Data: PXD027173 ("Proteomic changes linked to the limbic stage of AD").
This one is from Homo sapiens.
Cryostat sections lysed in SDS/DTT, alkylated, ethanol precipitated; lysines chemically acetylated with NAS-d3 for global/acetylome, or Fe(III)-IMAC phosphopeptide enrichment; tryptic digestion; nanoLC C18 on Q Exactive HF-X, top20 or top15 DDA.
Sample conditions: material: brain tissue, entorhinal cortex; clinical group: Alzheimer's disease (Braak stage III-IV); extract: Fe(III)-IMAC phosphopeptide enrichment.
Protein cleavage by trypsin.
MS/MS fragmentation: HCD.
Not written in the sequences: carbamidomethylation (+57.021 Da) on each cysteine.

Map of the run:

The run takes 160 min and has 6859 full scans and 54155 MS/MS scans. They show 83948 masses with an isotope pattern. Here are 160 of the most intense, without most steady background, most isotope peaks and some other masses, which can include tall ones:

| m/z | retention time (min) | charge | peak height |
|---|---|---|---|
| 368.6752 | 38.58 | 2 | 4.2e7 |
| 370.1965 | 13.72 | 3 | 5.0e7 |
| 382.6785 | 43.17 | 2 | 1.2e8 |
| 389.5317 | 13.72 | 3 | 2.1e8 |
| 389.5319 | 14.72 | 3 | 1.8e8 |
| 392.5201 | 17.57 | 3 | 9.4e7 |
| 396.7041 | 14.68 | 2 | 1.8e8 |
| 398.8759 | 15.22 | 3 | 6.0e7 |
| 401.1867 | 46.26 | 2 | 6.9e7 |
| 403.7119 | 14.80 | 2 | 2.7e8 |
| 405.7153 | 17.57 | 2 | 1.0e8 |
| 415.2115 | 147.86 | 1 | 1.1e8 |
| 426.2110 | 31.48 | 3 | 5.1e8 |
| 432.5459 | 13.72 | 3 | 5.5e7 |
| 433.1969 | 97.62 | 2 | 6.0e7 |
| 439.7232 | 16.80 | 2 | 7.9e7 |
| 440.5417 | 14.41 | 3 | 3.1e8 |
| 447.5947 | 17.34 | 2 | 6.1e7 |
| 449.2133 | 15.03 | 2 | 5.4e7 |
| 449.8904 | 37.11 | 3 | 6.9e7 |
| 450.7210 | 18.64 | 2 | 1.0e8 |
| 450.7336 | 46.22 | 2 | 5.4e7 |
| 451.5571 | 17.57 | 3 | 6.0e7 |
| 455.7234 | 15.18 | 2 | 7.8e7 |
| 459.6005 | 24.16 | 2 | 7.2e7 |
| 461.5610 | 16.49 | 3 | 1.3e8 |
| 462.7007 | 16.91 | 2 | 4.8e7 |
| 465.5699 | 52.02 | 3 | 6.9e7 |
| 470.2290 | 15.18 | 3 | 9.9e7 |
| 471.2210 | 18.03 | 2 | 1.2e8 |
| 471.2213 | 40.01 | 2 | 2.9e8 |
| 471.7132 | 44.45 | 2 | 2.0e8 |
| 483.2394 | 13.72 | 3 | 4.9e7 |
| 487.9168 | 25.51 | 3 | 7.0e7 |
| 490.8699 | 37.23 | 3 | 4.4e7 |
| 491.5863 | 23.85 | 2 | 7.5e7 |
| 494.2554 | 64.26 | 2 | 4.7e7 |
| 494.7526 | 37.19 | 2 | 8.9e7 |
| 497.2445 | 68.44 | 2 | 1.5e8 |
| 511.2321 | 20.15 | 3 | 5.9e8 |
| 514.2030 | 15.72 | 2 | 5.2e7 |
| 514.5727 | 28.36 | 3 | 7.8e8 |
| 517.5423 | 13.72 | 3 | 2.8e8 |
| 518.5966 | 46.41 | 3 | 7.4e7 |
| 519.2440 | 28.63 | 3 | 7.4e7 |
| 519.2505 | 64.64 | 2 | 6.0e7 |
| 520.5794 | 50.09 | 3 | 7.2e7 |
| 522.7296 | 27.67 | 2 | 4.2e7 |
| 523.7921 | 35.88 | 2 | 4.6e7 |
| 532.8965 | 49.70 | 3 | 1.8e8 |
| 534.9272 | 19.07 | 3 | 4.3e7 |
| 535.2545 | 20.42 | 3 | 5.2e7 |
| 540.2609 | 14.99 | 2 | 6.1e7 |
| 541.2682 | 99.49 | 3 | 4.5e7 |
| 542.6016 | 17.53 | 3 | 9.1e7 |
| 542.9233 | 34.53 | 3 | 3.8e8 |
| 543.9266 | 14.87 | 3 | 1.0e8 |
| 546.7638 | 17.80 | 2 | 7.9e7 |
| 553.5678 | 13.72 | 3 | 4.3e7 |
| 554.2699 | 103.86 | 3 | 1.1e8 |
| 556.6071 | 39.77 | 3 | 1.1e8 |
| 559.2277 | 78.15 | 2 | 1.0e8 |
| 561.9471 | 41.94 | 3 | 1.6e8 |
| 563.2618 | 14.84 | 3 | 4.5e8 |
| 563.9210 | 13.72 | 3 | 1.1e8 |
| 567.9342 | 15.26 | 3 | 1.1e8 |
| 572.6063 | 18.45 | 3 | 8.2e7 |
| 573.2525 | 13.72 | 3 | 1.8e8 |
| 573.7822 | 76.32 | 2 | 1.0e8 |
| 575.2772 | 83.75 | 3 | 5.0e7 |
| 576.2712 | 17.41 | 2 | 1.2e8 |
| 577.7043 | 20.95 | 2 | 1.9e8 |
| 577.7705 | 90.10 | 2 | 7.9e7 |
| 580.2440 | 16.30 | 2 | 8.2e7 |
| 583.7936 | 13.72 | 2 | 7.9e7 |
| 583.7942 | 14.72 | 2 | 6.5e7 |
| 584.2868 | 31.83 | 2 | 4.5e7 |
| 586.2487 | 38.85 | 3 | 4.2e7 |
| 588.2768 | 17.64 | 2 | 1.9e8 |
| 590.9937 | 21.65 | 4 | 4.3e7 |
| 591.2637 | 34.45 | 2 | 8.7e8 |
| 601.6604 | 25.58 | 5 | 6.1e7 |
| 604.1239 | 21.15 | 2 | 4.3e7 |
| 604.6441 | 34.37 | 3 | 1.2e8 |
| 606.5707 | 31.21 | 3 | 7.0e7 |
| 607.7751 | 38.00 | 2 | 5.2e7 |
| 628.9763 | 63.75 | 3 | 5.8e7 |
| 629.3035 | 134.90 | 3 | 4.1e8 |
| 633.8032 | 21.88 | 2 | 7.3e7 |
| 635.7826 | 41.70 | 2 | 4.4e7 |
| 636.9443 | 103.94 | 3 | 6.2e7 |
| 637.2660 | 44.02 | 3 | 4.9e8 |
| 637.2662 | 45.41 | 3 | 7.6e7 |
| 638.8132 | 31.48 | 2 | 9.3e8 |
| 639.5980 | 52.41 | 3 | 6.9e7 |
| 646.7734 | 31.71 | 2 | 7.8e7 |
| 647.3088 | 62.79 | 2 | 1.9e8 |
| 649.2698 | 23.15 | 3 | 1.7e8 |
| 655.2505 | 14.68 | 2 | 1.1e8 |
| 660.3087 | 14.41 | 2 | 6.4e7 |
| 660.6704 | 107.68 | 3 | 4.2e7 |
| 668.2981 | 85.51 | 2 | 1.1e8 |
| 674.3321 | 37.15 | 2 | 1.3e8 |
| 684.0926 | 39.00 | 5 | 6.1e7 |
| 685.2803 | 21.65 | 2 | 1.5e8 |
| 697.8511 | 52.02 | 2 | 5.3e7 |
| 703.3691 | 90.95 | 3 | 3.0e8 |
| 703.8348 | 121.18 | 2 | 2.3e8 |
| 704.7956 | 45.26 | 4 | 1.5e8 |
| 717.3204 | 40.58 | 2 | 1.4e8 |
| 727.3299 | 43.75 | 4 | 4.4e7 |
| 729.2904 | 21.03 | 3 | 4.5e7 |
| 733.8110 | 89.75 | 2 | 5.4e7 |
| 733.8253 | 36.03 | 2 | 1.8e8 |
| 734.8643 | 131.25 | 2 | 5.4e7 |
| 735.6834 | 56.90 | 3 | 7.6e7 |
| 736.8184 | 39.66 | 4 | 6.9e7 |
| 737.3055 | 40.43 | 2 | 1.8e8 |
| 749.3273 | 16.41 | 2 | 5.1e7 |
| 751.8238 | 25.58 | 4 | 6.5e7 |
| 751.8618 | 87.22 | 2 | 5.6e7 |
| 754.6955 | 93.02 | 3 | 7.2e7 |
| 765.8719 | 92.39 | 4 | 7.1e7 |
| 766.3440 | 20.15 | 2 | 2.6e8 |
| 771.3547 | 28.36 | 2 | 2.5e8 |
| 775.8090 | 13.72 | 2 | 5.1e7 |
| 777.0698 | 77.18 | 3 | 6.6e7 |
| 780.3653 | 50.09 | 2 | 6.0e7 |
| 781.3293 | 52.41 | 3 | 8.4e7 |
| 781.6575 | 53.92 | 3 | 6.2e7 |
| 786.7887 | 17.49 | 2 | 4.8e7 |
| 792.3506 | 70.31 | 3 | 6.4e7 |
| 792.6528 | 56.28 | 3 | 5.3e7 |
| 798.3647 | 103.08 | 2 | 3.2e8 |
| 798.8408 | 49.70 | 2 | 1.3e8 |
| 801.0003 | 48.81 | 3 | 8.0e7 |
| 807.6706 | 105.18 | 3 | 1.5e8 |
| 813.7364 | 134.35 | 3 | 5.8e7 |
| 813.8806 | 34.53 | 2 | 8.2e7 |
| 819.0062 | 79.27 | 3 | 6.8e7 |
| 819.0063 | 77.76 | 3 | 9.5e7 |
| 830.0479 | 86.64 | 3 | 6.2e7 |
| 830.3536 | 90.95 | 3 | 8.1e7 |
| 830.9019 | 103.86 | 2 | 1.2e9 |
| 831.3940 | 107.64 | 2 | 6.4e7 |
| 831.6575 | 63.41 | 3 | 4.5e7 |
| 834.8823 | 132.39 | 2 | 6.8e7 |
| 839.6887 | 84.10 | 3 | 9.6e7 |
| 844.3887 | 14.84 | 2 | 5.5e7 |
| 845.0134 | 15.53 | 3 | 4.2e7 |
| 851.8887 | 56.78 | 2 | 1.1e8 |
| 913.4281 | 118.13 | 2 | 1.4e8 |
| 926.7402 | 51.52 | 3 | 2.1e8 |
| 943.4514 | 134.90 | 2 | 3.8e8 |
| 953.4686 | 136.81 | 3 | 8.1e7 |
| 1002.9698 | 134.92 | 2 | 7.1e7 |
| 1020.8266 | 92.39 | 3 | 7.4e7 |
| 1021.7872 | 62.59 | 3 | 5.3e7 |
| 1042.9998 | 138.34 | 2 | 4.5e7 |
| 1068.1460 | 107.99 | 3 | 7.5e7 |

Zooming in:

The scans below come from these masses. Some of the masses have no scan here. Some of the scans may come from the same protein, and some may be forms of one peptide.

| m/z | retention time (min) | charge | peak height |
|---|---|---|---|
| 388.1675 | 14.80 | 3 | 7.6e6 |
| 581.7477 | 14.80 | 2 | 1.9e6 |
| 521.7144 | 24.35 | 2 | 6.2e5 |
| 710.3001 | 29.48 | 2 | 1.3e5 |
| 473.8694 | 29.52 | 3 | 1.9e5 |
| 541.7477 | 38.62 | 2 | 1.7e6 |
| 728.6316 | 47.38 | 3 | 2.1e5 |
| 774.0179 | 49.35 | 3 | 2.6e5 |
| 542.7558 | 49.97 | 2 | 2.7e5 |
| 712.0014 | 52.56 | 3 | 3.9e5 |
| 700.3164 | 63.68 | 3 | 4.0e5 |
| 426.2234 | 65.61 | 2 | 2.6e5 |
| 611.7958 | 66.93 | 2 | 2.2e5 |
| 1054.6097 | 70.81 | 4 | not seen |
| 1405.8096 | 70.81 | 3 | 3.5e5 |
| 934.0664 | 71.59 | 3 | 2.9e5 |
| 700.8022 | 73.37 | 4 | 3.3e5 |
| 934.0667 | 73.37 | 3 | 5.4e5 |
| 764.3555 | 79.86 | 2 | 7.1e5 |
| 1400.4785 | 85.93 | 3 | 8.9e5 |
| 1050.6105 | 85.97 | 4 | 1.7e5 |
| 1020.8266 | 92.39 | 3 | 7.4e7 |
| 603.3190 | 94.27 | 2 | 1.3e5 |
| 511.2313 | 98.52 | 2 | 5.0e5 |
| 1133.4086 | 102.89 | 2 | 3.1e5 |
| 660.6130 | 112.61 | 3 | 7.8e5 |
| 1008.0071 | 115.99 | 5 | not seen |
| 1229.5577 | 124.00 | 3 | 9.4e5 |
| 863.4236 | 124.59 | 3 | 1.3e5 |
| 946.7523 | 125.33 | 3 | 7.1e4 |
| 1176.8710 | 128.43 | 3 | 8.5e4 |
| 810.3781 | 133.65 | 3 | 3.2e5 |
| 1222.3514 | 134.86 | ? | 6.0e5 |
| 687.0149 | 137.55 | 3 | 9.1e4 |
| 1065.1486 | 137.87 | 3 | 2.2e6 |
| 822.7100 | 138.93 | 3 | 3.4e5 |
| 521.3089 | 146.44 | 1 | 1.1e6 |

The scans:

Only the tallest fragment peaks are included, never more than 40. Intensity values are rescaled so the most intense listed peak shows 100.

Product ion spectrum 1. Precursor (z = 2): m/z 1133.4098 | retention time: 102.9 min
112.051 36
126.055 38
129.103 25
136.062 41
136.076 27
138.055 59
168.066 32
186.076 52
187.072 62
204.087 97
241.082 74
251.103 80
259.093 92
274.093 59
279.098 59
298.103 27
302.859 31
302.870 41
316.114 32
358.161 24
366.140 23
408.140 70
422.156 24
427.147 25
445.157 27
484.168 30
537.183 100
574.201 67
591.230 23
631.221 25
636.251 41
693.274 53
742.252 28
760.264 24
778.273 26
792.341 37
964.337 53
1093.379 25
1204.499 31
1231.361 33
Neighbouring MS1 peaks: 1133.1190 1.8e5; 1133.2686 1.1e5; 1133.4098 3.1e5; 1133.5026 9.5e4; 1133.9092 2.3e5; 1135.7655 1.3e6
Call: DYEEVGVDS(+79.97)VEGEGEEEGEE
Posterior probability: 0.90
Other contenders: none close
Protein: Tubulin alpha-1A chain (TUBA1A, Q71U36) (or a close relative)
Peak annotations:
136.076 → imm(Y)
187.072 → EG internal
251.103 → a2
259.093 → y2-H2O
279.098 → b2
316.114 → y3-H2O
358.161 → EEV internal
408.140 → b3
422.156 → YEE internal
445.157 → y4-H2O
537.183 → b4
574.201 → y5-H2O
636.251 → b5
693.274 → b6
760.264 → y7-H2O
778.273 → y7
792.341 → b7
964.337 → y9
1093.379 → y10
1204.499 → b11-H3PO4

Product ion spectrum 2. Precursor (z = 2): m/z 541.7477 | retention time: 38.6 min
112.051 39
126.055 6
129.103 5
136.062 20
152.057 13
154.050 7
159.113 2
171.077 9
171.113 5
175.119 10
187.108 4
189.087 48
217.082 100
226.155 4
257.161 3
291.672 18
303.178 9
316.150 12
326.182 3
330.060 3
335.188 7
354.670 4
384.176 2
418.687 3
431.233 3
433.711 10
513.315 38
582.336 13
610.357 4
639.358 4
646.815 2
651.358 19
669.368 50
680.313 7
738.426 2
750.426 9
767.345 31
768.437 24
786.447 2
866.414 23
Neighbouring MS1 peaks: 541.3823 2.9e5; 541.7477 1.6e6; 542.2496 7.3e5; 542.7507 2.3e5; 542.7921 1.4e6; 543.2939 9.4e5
Call: SEVSS(+79.97)PIQR
Posterior probability: 0.99
Other contenders: none close
Protein: Pleckstrin homology domain-containing family A member 5 (PLEKHA5, Q9HAU0)
Peak annotations:
159.113 → VS-CO internal
175.119 → y1
187.108 → VS internal
189.087 → a2
217.082 → b2
257.161 → y4++
291.672 → y5-H3PO4++
303.178 → y2
316.150 → b3
335.188 → y6-H3PO4++
384.176 → y6++
433.711 → y7++
513.315 → y4
582.336 → y5-H3PO4
669.368 → y6-H3PO4
680.313 → y5
767.345 → y6
768.437 → y7-H3PO4
866.414 → y7

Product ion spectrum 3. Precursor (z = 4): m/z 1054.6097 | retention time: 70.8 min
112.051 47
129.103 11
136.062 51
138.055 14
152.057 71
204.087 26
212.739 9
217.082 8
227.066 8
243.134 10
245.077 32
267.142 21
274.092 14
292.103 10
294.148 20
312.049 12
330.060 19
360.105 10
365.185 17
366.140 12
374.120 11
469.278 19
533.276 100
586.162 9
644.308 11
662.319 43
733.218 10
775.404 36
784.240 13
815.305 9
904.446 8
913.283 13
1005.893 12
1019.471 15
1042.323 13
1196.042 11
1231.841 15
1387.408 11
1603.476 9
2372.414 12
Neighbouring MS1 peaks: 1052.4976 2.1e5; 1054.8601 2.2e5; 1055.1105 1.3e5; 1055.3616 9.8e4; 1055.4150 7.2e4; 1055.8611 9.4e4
Call: KEDS(+79.97)DEEEDDDSEEDEEDDEDEDEDEDEIEPAAM(+15.99)K
Posterior probability: 0.90
Other contenders: none close
Protein: Nucleolin (NCL, P19338)
Peak annotations:
129.103 → y1-H2O
217.082 → SE internal
227.066 → ED-H2O internal
243.134 → EI internal
245.077 → ED internal
267.142 → y5++
294.148 → y2
360.105 → EDD internal
365.185 → y3
374.120 → DEE internal
469.278 → y5-CH4SO
533.276 → y5
644.308 → y6-H2O
662.319 → y6
775.404 → y7
784.240 → b6
815.305 → b7-H3PO4
904.446 → y8
913.283 → b7
1019.471 → y9
1042.323 → b8
1387.408 → b11
1603.476 → b13

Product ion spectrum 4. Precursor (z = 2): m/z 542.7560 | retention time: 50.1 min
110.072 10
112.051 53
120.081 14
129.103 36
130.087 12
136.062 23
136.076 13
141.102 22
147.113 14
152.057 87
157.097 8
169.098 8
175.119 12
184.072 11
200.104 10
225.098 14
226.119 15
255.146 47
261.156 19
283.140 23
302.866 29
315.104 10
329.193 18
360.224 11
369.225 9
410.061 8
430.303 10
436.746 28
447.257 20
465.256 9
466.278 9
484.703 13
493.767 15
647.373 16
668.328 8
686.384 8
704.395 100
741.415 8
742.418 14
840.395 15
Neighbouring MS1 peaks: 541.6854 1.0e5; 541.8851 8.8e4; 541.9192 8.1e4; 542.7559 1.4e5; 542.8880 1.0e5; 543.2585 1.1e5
Call: GGS(+79.97)VGSLSVNK
Posterior probability: 0.99
Other contenders: none close
Protein: Coiled-coil domain-containing protein 136 (CCDC136, Q96JN2)
Peak annotations:
129.103 → y1-H2O
130.087 → y1-NH3
147.113 → y1
184.072 → b3-H3PO4
261.156 → y2
283.140 → b4-H3PO4
360.224 → y3
436.746 → y9-H3PO4++
447.257 → y4
465.256 → y10-H3PO4++
493.767 → precursor-H3PO4++
647.373 → y6
686.384 → y7-H2O
704.395 → y7

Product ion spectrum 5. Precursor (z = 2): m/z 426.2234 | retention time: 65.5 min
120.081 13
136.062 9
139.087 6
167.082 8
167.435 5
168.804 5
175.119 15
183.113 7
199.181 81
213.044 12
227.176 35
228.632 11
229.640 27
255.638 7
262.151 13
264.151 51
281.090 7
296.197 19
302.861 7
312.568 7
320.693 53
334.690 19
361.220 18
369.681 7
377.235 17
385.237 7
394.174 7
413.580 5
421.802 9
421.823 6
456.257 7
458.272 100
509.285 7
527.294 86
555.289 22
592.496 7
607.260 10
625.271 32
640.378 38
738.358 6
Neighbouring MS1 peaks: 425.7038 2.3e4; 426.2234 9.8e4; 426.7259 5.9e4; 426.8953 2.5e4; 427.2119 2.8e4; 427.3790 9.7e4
Call: LLS(+79.97)PVSR
Posterior probability: 0.99
Other contenders: none close
Protein: Liprin-alpha-4 (PPFIA4, O75335)
Peak annotations:
175.119 → y1
199.181 → a2
227.176 → b2
229.640 → y4++
262.151 → y2
264.151 → y5-H3PO4++
281.090 → LS(+79.97) internal
296.197 → b3-H3PO4
320.693 → y6-H3PO4++
361.220 → y3
369.681 → y6++
377.235 → precursor-H3PO4++
394.174 → b3
458.272 → y4
527.294 → y5-H3PO4
607.260 → y5-H2O
625.271 → y5
640.378 → y6-H3PO4
738.358 → y6

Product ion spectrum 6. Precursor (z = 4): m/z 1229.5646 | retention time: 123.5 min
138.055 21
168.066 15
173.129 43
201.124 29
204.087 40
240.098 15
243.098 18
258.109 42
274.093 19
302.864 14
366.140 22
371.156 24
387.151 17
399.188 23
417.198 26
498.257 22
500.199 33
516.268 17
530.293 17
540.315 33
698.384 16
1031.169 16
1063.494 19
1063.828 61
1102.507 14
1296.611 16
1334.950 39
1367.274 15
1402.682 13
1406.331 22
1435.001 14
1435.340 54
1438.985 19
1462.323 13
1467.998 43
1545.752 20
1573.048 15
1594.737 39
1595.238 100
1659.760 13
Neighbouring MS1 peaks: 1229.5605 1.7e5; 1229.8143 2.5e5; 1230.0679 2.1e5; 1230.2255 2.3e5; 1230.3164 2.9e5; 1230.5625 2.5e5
Call: no reliable match

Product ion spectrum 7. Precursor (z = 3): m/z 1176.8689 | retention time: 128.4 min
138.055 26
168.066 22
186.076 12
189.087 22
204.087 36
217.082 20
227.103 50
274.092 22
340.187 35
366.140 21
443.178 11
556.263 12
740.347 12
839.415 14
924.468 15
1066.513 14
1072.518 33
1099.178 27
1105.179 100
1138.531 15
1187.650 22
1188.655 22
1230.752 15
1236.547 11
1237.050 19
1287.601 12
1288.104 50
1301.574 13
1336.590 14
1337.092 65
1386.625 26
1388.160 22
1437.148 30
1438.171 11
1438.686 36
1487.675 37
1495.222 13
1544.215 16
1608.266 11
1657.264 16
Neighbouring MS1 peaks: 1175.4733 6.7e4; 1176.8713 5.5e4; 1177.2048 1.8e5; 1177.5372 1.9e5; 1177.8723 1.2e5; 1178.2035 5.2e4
Call: SEPELTTVAEVDES(+79.97)N(+0.98)GEEKSEPVSEIETSVVK
Posterior probability: 0.60
Other contenders: none close
Protein: Pleckstrin homology domain-containing family A member 5 (PLEKHA5, Q9HAU0), if the peptide is right
Peak annotations:
189.087 → a2
217.082 → b2
443.178 → b4
556.263 → b5
740.347 → b7-H2O
839.415 → b8-H2O
1187.650 → y11
1188.655 → y11 M+1
1236.547 → y22++
1237.050 → y22++ M+1
1287.601 → y24-H3PO4++
1336.590 → y24++
1438.171 → y27-H3PO4++

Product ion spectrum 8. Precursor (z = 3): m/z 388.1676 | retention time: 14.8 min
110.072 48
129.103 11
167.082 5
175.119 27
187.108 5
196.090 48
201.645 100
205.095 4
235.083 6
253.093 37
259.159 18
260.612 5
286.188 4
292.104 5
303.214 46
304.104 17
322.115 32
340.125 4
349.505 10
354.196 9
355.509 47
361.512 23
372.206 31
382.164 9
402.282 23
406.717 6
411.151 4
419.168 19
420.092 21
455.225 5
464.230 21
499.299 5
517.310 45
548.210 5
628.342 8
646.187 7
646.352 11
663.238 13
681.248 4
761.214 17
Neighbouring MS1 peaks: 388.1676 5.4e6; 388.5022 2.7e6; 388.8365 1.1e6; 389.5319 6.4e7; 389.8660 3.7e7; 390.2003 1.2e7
Call: HDS(+79.97)PEDVKR
Posterior probability: 0.99
Other contenders: none close
Protein: Stress-induced-phosphoprotein 1 (STIP1, P31948)
Peak annotations:
110.072 → imm(H)
175.119 → y1
201.645 → y3++
235.083 → b2-H2O
253.093 → b2
259.159 → y4++
286.188 → y2-NH3
303.214 → y2
322.115 → b3-H3PO4
355.509 → precursor-H3PO4+++
372.206 → y6++
382.164 → precursor-H2O+++
402.282 → y3
406.717 → y7-H3PO4++
419.168 → b4-H3PO4
420.092 → b3
464.230 → y8-H3PO4++
499.299 → y4-H2O
517.310 → y4
548.210 → b5-H3PO4
628.342 → y5-H2O
646.187 → b5
646.352 → y5
663.238 → b6-H3PO4
761.214 → b6

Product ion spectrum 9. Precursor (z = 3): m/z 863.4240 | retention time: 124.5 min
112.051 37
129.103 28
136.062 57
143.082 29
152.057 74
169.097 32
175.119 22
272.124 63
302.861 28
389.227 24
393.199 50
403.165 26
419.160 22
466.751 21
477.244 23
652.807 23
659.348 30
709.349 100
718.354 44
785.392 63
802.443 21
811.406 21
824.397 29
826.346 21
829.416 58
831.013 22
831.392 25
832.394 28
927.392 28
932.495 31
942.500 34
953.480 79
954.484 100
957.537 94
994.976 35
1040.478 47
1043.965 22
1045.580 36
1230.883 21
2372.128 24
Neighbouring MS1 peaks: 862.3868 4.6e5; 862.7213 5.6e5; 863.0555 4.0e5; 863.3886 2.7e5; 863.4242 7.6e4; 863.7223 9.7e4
Call: IPQSHIQQICETILTS(+79.97)GENLAR
Posterior probability: 0.90
Other contenders: none close
Protein: Glutathione S-transferase LANCL1 (LANCL1, O43813)
Peak annotations:
175.119 → y1
403.165 → ICE internal
466.751 → b8++
659.348 → y6
709.349 → b12-H2O++
718.354 → b12++
826.346 → y7
829.416 → y8-H3PO4
927.392 → y8
932.495 → b8
942.500 → y9-H3PO4
1040.478 → y9
1045.580 → b9

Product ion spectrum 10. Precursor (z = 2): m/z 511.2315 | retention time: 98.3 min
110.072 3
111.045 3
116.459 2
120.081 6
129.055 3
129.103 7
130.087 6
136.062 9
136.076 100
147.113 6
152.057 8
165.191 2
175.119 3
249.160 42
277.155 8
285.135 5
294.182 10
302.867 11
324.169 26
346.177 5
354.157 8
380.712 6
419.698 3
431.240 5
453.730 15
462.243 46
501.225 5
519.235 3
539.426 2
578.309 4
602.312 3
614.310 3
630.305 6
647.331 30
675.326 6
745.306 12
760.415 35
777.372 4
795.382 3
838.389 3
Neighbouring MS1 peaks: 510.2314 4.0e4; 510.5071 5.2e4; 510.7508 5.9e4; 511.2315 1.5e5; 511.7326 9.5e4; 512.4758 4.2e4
Call: YLS(+79.97)FHFK
Posterior probability: 0.99
Other contenders: none close
Protein: Biliverdin reductase A (BLVRA, P53004)
Peak annotations:
110.072 → imm(H)
120.081 → imm(F)
129.103 → y1-H2O
130.087 → y1-NH3
136.076 → imm(Y)
147.113 → y1
249.160 → a2
277.155 → b2
285.135 → FH internal
294.182 → y2
324.169 → y5-H3PO4++
346.177 → b3-H3PO4
380.712 → y6-H3PO4++
431.240 → y3
462.243 → precursor-H3PO4++
578.309 → y4
630.305 → b5-H3PO4
647.331 → y5-H3PO4
745.306 → y5
760.415 → y6-H3PO4
777.372 → b6-H3PO4

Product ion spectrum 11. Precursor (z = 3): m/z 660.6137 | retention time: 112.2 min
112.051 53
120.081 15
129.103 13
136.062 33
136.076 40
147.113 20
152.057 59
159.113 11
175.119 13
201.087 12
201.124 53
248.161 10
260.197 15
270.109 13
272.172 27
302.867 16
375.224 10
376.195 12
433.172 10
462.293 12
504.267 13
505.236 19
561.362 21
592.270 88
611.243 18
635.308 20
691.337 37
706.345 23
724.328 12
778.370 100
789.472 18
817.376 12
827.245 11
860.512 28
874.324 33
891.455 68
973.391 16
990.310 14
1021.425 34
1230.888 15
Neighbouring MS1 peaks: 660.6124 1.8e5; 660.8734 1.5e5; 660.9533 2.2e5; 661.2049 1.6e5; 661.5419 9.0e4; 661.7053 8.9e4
Call: DSSTS(+79.97)PGDYVLSVSENSR
Posterior probability: 0.65
Other contenders: DS(+79.97)STSPGDYVLSVSENSR (0.10); DSS(+79.97)TSPGDYVLSVSENSR (0.10); DSST(+79.97)SPGDYVLSVSENSR (0.10)
The site of the modification is ambiguous.
Protein: Adapter molecule crk (CRK, P46108)
Peak annotations for the leading candidate:
136.076 → imm(Y)
175.119 → y1
270.109 → PGD internal
376.195 → y3
433.172 → PGDY internal
505.236 → y4
592.270 → y5
691.337 → y6
778.370 → y7
827.245 → b8
891.455 → y8
990.310 → b9

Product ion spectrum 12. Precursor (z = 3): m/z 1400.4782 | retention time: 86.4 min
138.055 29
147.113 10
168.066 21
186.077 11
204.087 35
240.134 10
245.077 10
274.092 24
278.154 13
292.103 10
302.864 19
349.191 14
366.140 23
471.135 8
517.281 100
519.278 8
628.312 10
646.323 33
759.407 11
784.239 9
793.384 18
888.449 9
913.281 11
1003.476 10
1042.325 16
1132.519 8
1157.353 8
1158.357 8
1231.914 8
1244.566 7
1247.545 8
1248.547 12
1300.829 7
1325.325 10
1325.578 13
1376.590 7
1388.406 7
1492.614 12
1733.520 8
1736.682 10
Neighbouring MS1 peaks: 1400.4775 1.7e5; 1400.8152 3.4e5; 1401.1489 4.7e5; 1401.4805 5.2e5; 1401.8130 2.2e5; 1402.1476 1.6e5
Compared with scan 3, this peptide measures about 16.00 Da lighter. The peaks in common include that scan's b6, b7 and b8. Shifted by that mass: scan 3's y2 to 278.154, y3 to 349.191, y5 to 517.281, y6 to 646.323, y7 to 759.407.
Call: KEDS(+79.97)DEEEDDDSEEDEEDDEDEDEDEDEIEPAAMK
Posterior probability: 0.90
Other contenders: none close
Protein: Nucleolin (NCL, P19338)
Peak annotations:
147.113 → y1
240.134 → b2-H2O
245.077 → ED internal
278.154 → y2
349.191 → y3
517.281 → y5
628.312 → y6-H2O
646.323 → y6
759.407 → y7
784.239 → b6
888.449 → y8
913.281 → b7
1003.476 → y9
1042.325 → b8
1132.519 → y10
1157.353 → b9
1158.357 → b9 M+1
1247.545 → y11
1248.547 → y11 M+1
1376.590 → y12

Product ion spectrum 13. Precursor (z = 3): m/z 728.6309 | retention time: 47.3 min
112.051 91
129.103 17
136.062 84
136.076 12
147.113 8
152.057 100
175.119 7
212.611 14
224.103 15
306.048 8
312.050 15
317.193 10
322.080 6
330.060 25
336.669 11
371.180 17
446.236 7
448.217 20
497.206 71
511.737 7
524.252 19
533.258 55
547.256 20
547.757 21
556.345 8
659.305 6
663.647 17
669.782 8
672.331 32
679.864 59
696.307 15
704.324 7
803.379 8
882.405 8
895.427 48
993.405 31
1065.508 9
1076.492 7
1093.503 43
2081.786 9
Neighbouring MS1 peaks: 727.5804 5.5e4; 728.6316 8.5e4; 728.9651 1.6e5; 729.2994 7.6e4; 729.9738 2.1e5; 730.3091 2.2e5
Call: EERPGAAGGGAS(+79.97)APGS(+79.97)PEEAAR
Posterior probability: 0.90
Other contenders: none close
Protein: Protocadherin-8 (PCDH8, O95206)
Peak annotations:
175.119 → y1
317.193 → y3
322.080 → PGS(+79.97) internal
336.669 → y6++
371.180 → y7-H3PO4++
446.236 → y4
448.217 → y9-H3PO4++
497.206 → y9++
511.737 → b12-H3PO4++
547.256 → b13-H3PO4++
547.757 → b13-H3PO4++ M+1
672.331 → y6
882.405 → b10
895.427 → y9-H3PO4
993.405 → y9
1093.503 → b13-H3PO4

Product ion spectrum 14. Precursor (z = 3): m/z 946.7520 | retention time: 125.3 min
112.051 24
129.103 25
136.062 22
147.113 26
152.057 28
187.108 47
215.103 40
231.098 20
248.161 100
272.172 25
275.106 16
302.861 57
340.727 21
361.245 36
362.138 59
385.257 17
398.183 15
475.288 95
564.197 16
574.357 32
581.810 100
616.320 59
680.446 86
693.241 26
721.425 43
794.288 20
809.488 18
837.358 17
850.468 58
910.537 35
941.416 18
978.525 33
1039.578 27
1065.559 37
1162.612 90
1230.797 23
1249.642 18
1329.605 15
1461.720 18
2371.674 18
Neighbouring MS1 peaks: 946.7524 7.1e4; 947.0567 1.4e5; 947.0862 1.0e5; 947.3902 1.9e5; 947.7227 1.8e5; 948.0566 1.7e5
Call: NPWSDDESKSES(+79.97)DLEETEPVVIPR
Posterior probability: 0.25
Other contenders: NPWSDDES(+79.97)KSESDLEETEPVVIPR (0.25); NPWSDDESKS(+79.97)ESDLEETEPVVIPR (0.20); NPWS(+79.97)DDESKSESDLEETEPVVIPR (0.15)
The site of the modification is ambiguous.
Protein: DNA topoisomerase 2-beta (TOP2B, Q02880)
Peak annotations for the leading candidate:
272.172 → y2
340.727 → y6++
385.257 → y3
398.183 → b3
680.446 → y6
809.488 → y7
910.537 → y8
1039.578 → y9

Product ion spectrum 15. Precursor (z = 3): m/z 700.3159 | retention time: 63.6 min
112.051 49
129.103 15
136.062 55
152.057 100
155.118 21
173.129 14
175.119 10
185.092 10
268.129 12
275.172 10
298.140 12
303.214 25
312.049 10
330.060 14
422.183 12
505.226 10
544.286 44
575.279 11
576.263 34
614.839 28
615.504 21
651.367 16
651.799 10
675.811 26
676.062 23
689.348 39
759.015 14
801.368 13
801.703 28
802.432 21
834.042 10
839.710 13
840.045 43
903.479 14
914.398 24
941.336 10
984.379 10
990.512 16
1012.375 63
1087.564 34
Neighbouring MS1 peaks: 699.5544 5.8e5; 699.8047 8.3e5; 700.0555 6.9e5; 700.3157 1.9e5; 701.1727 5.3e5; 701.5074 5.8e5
Call: S(+79.97)TDRSQEGAPSTLLADDQK
Posterior probability: 0.50
Other contenders: STDRS(+79.97)QEGAPSTLLADDQK (0.35); ST(+79.97)DRSQEGAPSTLLADDQK (0.15)
The site of the modification is ambiguous.
Protein: Tau-tubulin kinase 1 (TTBK1, Q5TCY1)
Peak annotations for the leading candidate:
129.103 → y1-H2O
275.172 → y2
422.183 → b8-H3PO4++
505.226 → y4
544.286 → y10++
576.263 → y5
689.348 → y6
802.432 → y7
903.479 → y8
914.398 → b9-H3PO4
941.336 → b8
984.379 → a9
990.512 → y9
1012.375 → b9
1087.564 → y10

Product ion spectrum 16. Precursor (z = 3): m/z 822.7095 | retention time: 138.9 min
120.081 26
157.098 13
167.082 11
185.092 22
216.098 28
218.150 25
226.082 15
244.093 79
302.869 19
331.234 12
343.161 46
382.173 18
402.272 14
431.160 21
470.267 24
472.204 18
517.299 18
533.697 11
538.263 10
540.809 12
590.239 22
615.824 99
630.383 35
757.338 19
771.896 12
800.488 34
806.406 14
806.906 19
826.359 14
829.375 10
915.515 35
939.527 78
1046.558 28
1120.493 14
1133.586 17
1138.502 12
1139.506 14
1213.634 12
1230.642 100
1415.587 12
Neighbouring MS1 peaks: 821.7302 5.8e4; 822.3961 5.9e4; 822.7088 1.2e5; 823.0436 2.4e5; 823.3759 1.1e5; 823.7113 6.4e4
Call: NEVEEGVS(+79.97)PSQPSMDGILDAIAK
Posterior probability: 0.98
Other contenders: none close
Protein: Exocyst complex component 3 (EXOC3, O60645)
Peak annotations:
157.098 → GV internal
167.082 → PS-H2O internal
185.092 → PS internal
216.098 → a2
218.150 → y2
226.082 → b2-H2O
244.093 → b2
331.234 → y3
343.161 → b3
402.272 → y4
431.160 → PSMD internal
472.204 → b4
517.299 → y5
615.824 → y12++
630.383 → y6
757.338 → b7
771.896 → y15++
800.488 → y8
806.406 → y16-H3PO4++
806.906 → y16-H3PO4++ M+1
826.359 → b8-H3PO4
915.515 → y9
1046.558 → y10
1133.586 → y11
1138.502 → b11-H3PO4
1139.506 → b11-H3PO4 M+1
1230.642 → y12

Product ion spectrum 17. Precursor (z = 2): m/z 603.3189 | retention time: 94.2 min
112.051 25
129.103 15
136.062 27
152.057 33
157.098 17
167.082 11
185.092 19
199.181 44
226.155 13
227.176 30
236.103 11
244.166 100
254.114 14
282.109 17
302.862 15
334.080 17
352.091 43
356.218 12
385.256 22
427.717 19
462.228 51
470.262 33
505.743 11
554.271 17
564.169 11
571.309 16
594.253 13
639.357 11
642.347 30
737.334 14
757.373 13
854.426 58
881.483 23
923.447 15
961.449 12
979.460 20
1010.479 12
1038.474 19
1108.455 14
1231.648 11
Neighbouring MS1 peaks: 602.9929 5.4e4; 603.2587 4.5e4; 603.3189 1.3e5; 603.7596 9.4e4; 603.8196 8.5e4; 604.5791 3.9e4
Call: ILEINGT(+79.97)PIR
Posterior probability: 0.90
Other contenders: none close
Protein: LIM domain kinase 1 (LIMK1, P53667)
Peak annotations:
199.181 → a2
227.176 → b2
356.218 → b3
385.256 → y3
470.262 → LEIN internal
639.357 → y6-H3PO4
737.334 → y6
881.483 → y8-H3PO4
961.449 → y8-H2O
979.460 → y8

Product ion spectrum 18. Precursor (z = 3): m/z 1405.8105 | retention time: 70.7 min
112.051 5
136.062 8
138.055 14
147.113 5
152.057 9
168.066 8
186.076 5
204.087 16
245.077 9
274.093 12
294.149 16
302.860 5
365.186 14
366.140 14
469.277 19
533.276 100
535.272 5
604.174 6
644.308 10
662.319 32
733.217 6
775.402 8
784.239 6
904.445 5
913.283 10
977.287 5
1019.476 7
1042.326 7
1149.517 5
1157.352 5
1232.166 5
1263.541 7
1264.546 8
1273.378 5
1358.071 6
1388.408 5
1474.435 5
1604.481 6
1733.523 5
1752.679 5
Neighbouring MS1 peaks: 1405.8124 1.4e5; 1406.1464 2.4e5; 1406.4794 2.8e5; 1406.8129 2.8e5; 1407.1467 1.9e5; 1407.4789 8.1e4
Same neutral mass as scan 3, at another charge and at about the same time. The peaks in common include that scan's b8, y2, y3, y5, y6, y7, y8 and y9.
Call: KEDS(+79.97)DEEEDDDSEEDEEDDEDEDEDEDEIEPAAM(+15.99)K
Posterior probability: 0.90
Other contenders: none close
Protein: Nucleolin (NCL, P19338)
Peak annotations:
147.113 → y1
245.077 → ED internal
294.149 → y2
365.186 → y3
469.277 → y5-CH4SO
533.276 → y5
644.308 → y6-H2O
662.319 → y6
775.402 → y7
784.239 → b6
904.445 → y8
913.283 → b7
1019.476 → y9
1042.326 → b8
1157.352 → b9
1263.541 → y11
1264.546 → y11 M+1
1474.435 → b12

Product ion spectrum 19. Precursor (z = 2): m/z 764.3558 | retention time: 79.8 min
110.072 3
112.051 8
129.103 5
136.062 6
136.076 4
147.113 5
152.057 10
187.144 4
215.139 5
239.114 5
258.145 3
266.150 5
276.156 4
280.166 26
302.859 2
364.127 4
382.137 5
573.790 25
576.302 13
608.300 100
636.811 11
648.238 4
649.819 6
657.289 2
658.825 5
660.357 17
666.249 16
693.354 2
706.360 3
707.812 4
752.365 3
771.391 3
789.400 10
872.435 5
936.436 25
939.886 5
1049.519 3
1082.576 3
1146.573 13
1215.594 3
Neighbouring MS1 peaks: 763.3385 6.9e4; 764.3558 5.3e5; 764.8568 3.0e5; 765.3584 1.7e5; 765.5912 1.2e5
Call: ITS(+79.97)PLM(+15.99)EPSSIEK
Posterior probability: 0.99
Other contenders: none close
Protein: Proteasome subunit alpha type-5 (PSMA5, P28066)
Peak annotations:
129.103 → y1-H2O
147.113 → y1
187.144 → a2
215.139 → b2
258.145 → y2-H2O
276.156 → y2
364.127 → b3-H2O
382.137 → b3
573.790 → y10++
608.300 → y11-H3PO4++
657.289 → y11++
658.825 → y12-H3PO4++
660.357 → y6
707.812 → y12++
771.391 → y7-H2O
789.400 → y7
872.435 → y8-CH4SO
936.436 → y8
1049.519 → y9
1082.576 → y10-CH4SO
1146.573 → y10
1215.594 → y11-H3PO4

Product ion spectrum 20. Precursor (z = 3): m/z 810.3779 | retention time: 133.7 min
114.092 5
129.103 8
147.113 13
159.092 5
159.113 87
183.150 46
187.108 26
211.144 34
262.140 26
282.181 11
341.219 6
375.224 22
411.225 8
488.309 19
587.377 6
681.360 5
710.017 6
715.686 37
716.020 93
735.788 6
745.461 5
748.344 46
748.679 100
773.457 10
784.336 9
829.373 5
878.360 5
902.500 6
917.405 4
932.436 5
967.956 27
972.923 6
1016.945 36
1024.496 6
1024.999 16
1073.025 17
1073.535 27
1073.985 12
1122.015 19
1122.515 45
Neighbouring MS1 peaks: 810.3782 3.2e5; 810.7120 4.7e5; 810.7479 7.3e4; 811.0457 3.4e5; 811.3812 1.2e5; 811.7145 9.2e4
Call: SVPLAEEEDFDS(+79.97)KEWVIIDK
Posterior probability: 0.99
Other contenders: none close
Protein: Tau-tubulin kinase 1 (TTBK1, Q5TCY1)
Peak annotations:
129.103 → y1-H2O
147.113 → y1
159.092 → imm(W)
159.113 → a2
187.108 → b2
262.140 → y2
282.181 → PLA internal
375.224 → y3
411.225 → PLAE internal
488.309 → y4
587.377 → y5
681.360 → y11-H3PO4++
748.344 → y18+++
748.679 → y18+++ M+1
773.457 → y6
902.500 → y7
932.436 → y15-H3PO4++
967.956 → y16-H3PO4++
1016.945 → y16++
1024.496 → y17-H3PO4++
1024.999 → y17-H3PO4++ M+1
1073.025 → y18-H3PO4++
1073.535 → y18-H3PO4++ M+1
1122.015 → y18++
1122.515 → y18++ M+1

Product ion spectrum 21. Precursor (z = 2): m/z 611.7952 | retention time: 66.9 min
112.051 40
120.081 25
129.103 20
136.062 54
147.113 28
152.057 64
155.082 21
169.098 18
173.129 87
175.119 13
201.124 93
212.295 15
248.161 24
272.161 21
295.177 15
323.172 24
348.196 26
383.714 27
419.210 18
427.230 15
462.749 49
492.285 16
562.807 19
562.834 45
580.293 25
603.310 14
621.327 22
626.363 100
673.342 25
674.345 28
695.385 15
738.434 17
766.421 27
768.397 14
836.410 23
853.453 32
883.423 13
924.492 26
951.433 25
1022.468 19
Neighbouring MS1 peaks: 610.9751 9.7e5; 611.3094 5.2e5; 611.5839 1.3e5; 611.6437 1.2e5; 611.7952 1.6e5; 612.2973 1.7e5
Call: SLASAS(+79.97)PPLSGR
Posterior probability: 0.99
Other contenders: none close
Protein: Liprin-alpha-4 (PPFIA4, O75335)
Peak annotations:
173.129 → a2
175.119 → y1
201.124 → b2
272.161 → b3
348.196 → y7-H3PO4++
383.714 → y8-H3PO4++
427.230 → y9-H3PO4++
462.749 → y10-H3PO4++
562.807 → precursor-H3PO4++
626.363 → y6
695.385 → y7-H3PO4
766.421 → y8-H3PO4
853.453 → y9-H3PO4
924.492 → y10-H3PO4
951.433 → y9
1022.468 → y10

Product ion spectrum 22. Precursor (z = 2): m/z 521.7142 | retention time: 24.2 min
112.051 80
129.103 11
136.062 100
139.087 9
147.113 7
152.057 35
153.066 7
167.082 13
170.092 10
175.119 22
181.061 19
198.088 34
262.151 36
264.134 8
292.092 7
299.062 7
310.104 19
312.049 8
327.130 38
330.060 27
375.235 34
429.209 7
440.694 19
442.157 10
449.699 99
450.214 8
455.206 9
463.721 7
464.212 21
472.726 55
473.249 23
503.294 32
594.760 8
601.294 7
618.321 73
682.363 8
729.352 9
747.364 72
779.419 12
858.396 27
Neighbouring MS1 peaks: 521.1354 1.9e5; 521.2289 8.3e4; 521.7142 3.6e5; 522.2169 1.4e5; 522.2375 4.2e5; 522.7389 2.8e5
Call: S(+79.97)QEDQLSR
Posterior probability: 0.99
Other contenders: none close
Protein: Charged multivesicular body protein 1a (CHMP1A, Q9HD42)
Peak annotations:
175.119 → y1
198.088 → b2-H3PO4
262.151 → y2
327.130 → b3-H3PO4
375.235 → y3
429.209 → y7-H2O++
442.157 → b4-H3PO4
472.726 → precursor-H3PO4++
503.294 → y4
601.294 → y5-NH3
618.321 → y5
729.352 → y6-H2O
747.364 → y6
858.396 → y7-NH3

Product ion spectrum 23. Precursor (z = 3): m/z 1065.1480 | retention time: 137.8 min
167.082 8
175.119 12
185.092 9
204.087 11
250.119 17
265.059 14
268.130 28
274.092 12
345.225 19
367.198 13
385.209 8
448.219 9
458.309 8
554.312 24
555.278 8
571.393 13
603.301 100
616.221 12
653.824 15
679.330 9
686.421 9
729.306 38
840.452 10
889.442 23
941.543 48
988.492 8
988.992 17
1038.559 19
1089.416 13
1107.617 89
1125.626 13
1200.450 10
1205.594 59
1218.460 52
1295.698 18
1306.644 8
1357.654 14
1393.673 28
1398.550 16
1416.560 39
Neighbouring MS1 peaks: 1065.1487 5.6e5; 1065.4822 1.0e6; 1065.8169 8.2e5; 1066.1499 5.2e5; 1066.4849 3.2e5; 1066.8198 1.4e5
Call: unknown

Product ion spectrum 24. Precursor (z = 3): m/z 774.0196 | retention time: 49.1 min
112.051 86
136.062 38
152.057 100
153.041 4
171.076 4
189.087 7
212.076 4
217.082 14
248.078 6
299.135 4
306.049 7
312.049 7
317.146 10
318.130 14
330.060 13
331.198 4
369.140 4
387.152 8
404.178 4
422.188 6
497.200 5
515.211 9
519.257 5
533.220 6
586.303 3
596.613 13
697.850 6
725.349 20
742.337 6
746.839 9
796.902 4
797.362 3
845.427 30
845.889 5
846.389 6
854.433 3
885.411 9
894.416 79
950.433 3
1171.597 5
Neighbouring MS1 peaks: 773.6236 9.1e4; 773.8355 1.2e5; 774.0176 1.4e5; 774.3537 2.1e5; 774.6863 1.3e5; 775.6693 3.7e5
Call: SETSQPPTPGS(+79.97)PSHSPLHSGPR
Posterior probability: 0.85
Other contenders: none close
Protein: Tau-tubulin kinase 1 (TTBK1, Q5TCY1)
Peak annotations:
189.087 → a2
217.082 → b2
299.135 → TSQ-H2O internal
317.146 → TSQ internal
318.130 → b3
387.152 → b4-H2O
515.211 → b5-H2O
533.220 → b5
586.303 → y11++
697.850 → y14-H3PO4++
746.839 → y14++
796.902 → y16-H3PO4++
797.362 → y15++
845.427 → y17-H3PO4++
845.889 → y16++
846.389 → y16++ M+1
885.411 → y17-H2O++
894.416 → y17++
1171.597 → y11

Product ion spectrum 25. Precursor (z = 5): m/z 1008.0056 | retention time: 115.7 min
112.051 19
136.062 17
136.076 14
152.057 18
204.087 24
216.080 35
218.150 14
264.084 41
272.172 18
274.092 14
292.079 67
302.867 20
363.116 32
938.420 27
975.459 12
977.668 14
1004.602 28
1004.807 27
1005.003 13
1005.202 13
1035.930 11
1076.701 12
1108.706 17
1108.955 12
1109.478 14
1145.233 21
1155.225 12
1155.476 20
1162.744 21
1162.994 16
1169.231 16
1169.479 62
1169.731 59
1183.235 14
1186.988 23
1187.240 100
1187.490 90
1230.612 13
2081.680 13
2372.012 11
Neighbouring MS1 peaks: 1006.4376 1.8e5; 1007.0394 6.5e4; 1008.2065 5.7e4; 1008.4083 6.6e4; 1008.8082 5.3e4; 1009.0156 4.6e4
Call: no confident match

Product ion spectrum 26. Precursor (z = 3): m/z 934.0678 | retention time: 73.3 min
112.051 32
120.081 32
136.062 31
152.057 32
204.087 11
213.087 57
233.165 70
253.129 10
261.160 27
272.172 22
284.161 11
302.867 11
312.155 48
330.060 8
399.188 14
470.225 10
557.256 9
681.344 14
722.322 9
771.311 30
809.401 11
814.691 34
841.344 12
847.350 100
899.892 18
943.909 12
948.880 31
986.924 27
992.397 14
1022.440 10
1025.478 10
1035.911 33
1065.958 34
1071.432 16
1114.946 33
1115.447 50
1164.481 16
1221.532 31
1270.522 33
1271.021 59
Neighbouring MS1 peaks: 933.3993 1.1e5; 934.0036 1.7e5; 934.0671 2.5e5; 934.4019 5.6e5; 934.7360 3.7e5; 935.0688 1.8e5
Call: FLPDVSASSPEEPHS(+79.97)DSEGAGSGARPH
Posterior probability: 0.85
Other contenders: none close
Protein: Reticulophagy regulator 2 (RETREG2, Q8NC44)
Peak annotations:
120.081 → imm(F)
213.087 → PD internal
233.165 → a2
253.129 → y2
261.160 → b2
312.155 → PDV internal
399.188 → PDVS internal
470.225 → PDVSA internal
557.256 → PDVSAS internal
681.344 → y7
722.322 → y15-H3PO4++
771.311 → y15++
809.401 → y9
847.350 → y25+++
899.892 → y18-H3PO4++
948.880 → y18++
986.924 → y20-H3PO4++
992.397 → y19++
1022.440 → y21-H3PO4++
1025.478 → y11
1035.911 → y20++
1065.958 → y22-H3PO4++
1071.432 → y21++
1114.946 → y22++
1115.447 → y22++ M+1
1164.481 → y23++
1221.532 → y25-H3PO4++
1270.522 → y25++
1271.021 → y25++ M+1

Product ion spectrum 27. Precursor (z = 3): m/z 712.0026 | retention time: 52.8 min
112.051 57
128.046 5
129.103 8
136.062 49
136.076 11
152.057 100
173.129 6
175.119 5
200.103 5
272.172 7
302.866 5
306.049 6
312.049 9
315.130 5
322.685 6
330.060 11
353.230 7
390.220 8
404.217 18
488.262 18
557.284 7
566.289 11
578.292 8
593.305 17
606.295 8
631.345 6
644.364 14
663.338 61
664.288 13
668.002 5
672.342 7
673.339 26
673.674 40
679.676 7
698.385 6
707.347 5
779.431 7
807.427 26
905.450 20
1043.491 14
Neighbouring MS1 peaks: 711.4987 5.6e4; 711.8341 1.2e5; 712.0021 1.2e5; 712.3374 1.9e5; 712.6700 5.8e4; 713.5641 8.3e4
Call: PVRPGHYPASS(+79.97)PTNPYGTR
Posterior probability: 0.65
Other contenders: PVRPGHYPAS(+79.97)SPTNPYGTR (0.25)
The site of the modification is ambiguous.
Protein: Kinesin heavy chain isoform 5A (KIF5A, Q12840)
Peak annotations for the leading candidate:
136.076 → imm(Y)
175.119 → y1
322.685 → b6++
353.230 → b3
404.217 → b7++
488.262 → b9++
566.289 → b11-H3PO4++
593.305 → y5
644.364 → b6
664.288 → y12++
707.347 → y6
779.431 → a7
807.427 → b7
905.450 → y8

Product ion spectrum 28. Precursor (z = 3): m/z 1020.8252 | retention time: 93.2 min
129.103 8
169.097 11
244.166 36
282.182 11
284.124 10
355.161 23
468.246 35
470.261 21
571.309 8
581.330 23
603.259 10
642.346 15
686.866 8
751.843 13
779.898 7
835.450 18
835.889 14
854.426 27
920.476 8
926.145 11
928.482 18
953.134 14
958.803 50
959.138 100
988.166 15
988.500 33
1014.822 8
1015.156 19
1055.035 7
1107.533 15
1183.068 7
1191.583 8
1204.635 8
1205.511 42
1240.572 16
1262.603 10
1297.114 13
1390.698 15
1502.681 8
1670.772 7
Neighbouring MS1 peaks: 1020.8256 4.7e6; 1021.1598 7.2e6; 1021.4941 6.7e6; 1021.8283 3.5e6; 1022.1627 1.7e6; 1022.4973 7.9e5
Call: PQPYRWSCERFSTSQVLCSQALSSGK selected as M+1
Posterior probability: 0.25
Other contenders: LIPEQS(+79.97)FGHSFYKETPAAFPDTIKEK (0.10); LPS(+79.97)GPSNRTSQVKVVEVKPDMFPPY(+79.97)K (0.05)
Peak annotations for the leading candidate:
129.103 → y1-H2O
642.346 → b5
928.482 → y17++
1014.822 → precursor-NH3+++
1015.156 → precursor-NH3+++ M+1
1107.533 → y20-H2O++
1240.572 → b20-H2O++

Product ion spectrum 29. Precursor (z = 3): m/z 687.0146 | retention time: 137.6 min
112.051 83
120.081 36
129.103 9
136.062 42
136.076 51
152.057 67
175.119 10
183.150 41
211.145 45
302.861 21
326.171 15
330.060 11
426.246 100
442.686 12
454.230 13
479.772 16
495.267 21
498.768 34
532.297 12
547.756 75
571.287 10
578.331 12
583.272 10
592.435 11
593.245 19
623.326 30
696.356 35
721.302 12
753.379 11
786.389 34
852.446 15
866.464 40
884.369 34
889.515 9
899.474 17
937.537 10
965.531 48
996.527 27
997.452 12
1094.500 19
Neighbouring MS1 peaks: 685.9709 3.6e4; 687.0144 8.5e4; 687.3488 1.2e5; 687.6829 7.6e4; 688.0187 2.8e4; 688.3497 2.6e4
Call: LPDLQEIGVPLYQS(+79.97)PPGR
Posterior probability: 0.99
Other contenders: none close
Protein: Protocadherin-8 (PCDH8, O95206)
Peak annotations:
136.076 → imm(Y)
175.119 → y1
183.150 → a2
211.145 → b2
326.171 → b3
426.246 → y4
442.686 → y7++
454.230 → PDLQ internal
495.267 → y5-H3PO4
498.768 → y9-H3PO4++
547.756 → y9++
583.272 → PDLQE internal
593.245 → y5
623.326 → y6-H3PO4
696.356 → b6
721.302 → y6
786.389 → y7-H3PO4
866.464 → b8
884.369 → y7
899.474 → y8-H3PO4
937.537 → a9
965.531 → b9
996.527 → y9-H3PO4
997.452 → y8
1094.500 → y9

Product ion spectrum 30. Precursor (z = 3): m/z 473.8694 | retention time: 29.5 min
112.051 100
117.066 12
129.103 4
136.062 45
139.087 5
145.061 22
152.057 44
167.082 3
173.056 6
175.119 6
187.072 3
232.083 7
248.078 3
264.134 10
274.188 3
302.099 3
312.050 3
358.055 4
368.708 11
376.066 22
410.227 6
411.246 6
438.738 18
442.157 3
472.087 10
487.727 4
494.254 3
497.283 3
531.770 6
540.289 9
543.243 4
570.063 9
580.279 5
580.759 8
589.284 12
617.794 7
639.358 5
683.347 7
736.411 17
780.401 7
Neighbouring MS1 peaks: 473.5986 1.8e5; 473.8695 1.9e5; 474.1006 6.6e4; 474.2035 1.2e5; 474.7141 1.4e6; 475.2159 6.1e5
Call: SGDGEGT(+79.97)PVEHVR
Posterior probability: 0.99
Other contenders: none close
Protein: Cytoplasmic FMR1-interacting protein 1 (CYFIP1, Q7L576)
Peak annotations:
117.066 → a2
145.061 → b2
175.119 → y1
274.188 → y2
302.099 → DGE internal
368.708 → y6++
410.227 → y7-H3PO4++
411.246 → y3
438.738 → y8-H3PO4++
487.727 → y8++
531.770 → y10-H3PO4++
540.289 → y4
543.243 → y9-H2O++
580.759 → y10++
589.284 → y11-H3PO4++
617.794 → y12-H3PO4++
639.358 → y5
736.411 → y6

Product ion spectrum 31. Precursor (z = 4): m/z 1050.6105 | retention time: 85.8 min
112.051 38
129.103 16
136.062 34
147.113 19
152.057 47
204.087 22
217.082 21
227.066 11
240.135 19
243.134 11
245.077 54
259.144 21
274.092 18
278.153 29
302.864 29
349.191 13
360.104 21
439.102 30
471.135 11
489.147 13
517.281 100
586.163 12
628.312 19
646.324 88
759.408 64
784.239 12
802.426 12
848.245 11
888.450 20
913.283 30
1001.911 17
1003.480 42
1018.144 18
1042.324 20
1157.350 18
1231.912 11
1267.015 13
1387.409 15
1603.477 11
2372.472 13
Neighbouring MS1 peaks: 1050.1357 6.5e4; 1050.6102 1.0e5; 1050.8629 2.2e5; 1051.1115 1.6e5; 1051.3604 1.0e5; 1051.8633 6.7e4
Same neutral mass as scan 12, in a different charge state. The peaks in common include that scan's y1, y2, y3, y5, y6, y7, y8 and y9.
Call: KEDS(+79.97)DEEEDDDSEEDEEDDEDEDEDEDEIEPAAMK
Posterior probability: 0.90
Other contenders: none close
Protein: Nucleolin (NCL, P19338)
Peak annotations:
129.103 → y1-H2O
147.113 → y1
217.082 → SE internal
227.066 → ED-H2O internal
240.135 → b2-H2O
243.134 → EI internal
245.077 → ED internal
259.144 → y5++
278.153 → y2
349.191 → y3
360.104 → EDD internal
489.147 → EEDD internal
517.281 → y5
628.312 → y6-H2O
646.324 → y6
759.408 → y7
784.239 → b6
888.450 → y8
913.283 → b7
1003.480 → y9
1042.324 → b8
1157.350 → b9
1387.409 → b11
1603.477 → b13

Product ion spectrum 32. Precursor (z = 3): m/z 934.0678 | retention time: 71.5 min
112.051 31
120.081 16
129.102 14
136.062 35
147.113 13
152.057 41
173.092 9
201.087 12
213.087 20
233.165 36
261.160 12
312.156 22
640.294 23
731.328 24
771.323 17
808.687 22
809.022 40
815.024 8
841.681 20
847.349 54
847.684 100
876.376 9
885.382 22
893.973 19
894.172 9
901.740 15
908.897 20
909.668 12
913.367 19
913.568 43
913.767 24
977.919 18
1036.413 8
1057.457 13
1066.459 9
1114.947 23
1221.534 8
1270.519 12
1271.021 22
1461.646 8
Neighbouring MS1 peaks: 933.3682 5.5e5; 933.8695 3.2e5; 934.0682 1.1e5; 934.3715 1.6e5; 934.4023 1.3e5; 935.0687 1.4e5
Call: FLPDVSASS(+79.97)PEEPHSDSEGAGSGARPH
Posterior probability: 0.35
Other contenders: FLPDVS(+79.97)ASSPEEPHSDSEGAGSGARPH (0.10); FLPDVSAS(+79.97)SPEEPHSDSEGAGSGARPH (0.10)
The site of the modification is ambiguous.
Protein: Reticulophagy regulator 2 (RETREG2, Q8NC44), if the peptide is right
Peak annotations for the leading candidate:
120.081 → imm(F)
233.165 → a2
261.160 → b2
731.328 → y15++
847.349 → y25+++
847.684 → y25+++ M+1
908.897 → y18++
1114.947 → y22++
1221.534 → y25-H3PO4++
1270.519 → y25++
1271.021 → y25++ M+1
1461.646 → y15

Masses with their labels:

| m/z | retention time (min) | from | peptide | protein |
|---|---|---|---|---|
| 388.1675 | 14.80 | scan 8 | HDS(+79.97)PEDVKR | STIP1 |
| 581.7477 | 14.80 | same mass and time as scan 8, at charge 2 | HDS(+79.97)PEDVKR | STIP1 |
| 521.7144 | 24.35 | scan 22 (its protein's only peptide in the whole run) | S(+79.97)QEDQLSR | CHMP1A (rests on one peptide) |
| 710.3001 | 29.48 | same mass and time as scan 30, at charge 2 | SGDGEGT(+79.97)PVEHVR | CYFIP1 |
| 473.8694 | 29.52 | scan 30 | SGDGEGT(+79.97)PVEHVR | CYFIP1 |
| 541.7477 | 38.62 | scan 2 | SEVSS(+79.97)PIQR | PLEKHA5 |
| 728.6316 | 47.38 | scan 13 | EERPGAAGGGAS(+79.97)APGS(+79.97)PEEAAR | PCDH8 |
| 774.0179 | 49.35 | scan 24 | SETSQPPTPGS(+79.97)PSHSPLHSGPR | TTBK1 |
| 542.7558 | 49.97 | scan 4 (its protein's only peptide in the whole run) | GGS(+79.97)VGSLSVNK | CCDC136 (rests on one peptide) |
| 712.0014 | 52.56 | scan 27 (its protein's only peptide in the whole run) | PVRPGHYPASS(+79.97)PTNPYGTR (site uncertain) | KIF5A (rests on one peptide) |
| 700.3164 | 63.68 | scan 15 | S(+79.97)TDRSQEGAPSTLLADDQK (site uncertain) | TTBK1 |
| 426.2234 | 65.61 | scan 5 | LLS(+79.97)PVSR | PPFIA4 |
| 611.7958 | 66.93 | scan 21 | SLASAS(+79.97)PPLSGR | PPFIA4 |
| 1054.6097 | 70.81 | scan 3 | KEDS(+79.97)DEEEDDDSEEDEEDDEDEDEDEDEIEPAAM(+15.99)K | NCL |
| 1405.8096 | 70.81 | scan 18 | KEDS(+79.97)DEEEDDDSEEDEEDDEDEDEDEDEIEPAAM(+15.99)K | NCL |
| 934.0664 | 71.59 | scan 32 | FLPDVSASS(+79.97)PEEPHSDSEGAGSGARPH (only a guess) | RETREG2, if the peptide is right |
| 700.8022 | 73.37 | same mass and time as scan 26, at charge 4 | FLPDVSASSPEEPHS(+79.97)DSEGAGSGARPH | RETREG2 |
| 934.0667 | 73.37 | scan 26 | FLPDVSASSPEEPHS(+79.97)DSEGAGSGARPH | RETREG2 |
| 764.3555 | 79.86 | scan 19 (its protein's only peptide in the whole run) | ITS(+79.97)PLM(+15.99)EPSSIEK | PSMA5 (rests on one peptide) |
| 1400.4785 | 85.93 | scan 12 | KEDS(+79.97)DEEEDDDSEEDEEDDEDEDEDEDEIEPAAMK | NCL |
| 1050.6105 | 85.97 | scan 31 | KEDS(+79.97)DEEEDDDSEEDEEDDEDEDEDEDEIEPAAMK | NCL |
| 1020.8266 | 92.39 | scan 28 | PQPYRWSCERFSTSQVLCSQALSSGK selected as M+1 (only a guess) | - |
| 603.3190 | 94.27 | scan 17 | ILEINGT(+79.97)PIR | LIMK1 |
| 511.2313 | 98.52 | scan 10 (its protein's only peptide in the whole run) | YLS(+79.97)FHFK | BLVRA (rests on one peptide) |
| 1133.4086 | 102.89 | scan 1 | DYEEVGVDS(+79.97)VEGEGEEEGEE | TUBA1A (or a close relative) |
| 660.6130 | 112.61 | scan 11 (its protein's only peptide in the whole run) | DSSTS(+79.97)PGDYVLSVSENSR (site uncertain) | CRK (rests on one peptide) |
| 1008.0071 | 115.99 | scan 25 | not assigned | - |
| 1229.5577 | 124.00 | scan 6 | not assigned | - |
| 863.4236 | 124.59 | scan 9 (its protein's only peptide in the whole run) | IPQSHIQQICETILTS(+79.97)GENLAR | LANCL1 (rests on one peptide) |
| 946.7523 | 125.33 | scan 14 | NPWSDDESKSES(+79.97)DLEETEPVVIPR (site uncertain) | TOP2B |
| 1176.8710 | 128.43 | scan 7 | SEPELTTVAEVDES(+79.97)N(+0.98)GEEKSEPVSEIETSVVK (uncertain) | PLEKHA5, if the peptide is right |
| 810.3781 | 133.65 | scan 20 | SVPLAEEEDFDS(+79.97)KEWVIIDK | TTBK1 |
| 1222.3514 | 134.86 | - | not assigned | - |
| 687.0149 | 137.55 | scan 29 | LPDLQEIGVPLYQS(+79.97)PPGR | PCDH8 |
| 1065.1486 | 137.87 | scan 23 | not assigned | - |
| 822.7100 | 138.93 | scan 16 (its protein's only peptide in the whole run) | NEVEEGVS(+79.97)PSQPSMDGILDAIAK | EXOC3 (rests on one peptide) |
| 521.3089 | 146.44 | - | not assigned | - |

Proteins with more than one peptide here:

- Scans 5 and 21: 2 peptides of Liprin-alpha-4 (PPFIA4, O75335). These scans cover residues 635-646 and 679-685 of its 1185 residues.
- Scans 13 and 29: 2 peptides of Protocadherin-8 (PCDH8, O95206). These scans cover residues 789-810 and 1041-1058 of its 1070 residues.
- Scans 15, 20 and 24: 3 peptides of Tau-tubulin kinase 1 (TTBK1, Q5TCY1). These scans cover residues 529-548, 627-648 and 796-814 of its 1321 residues.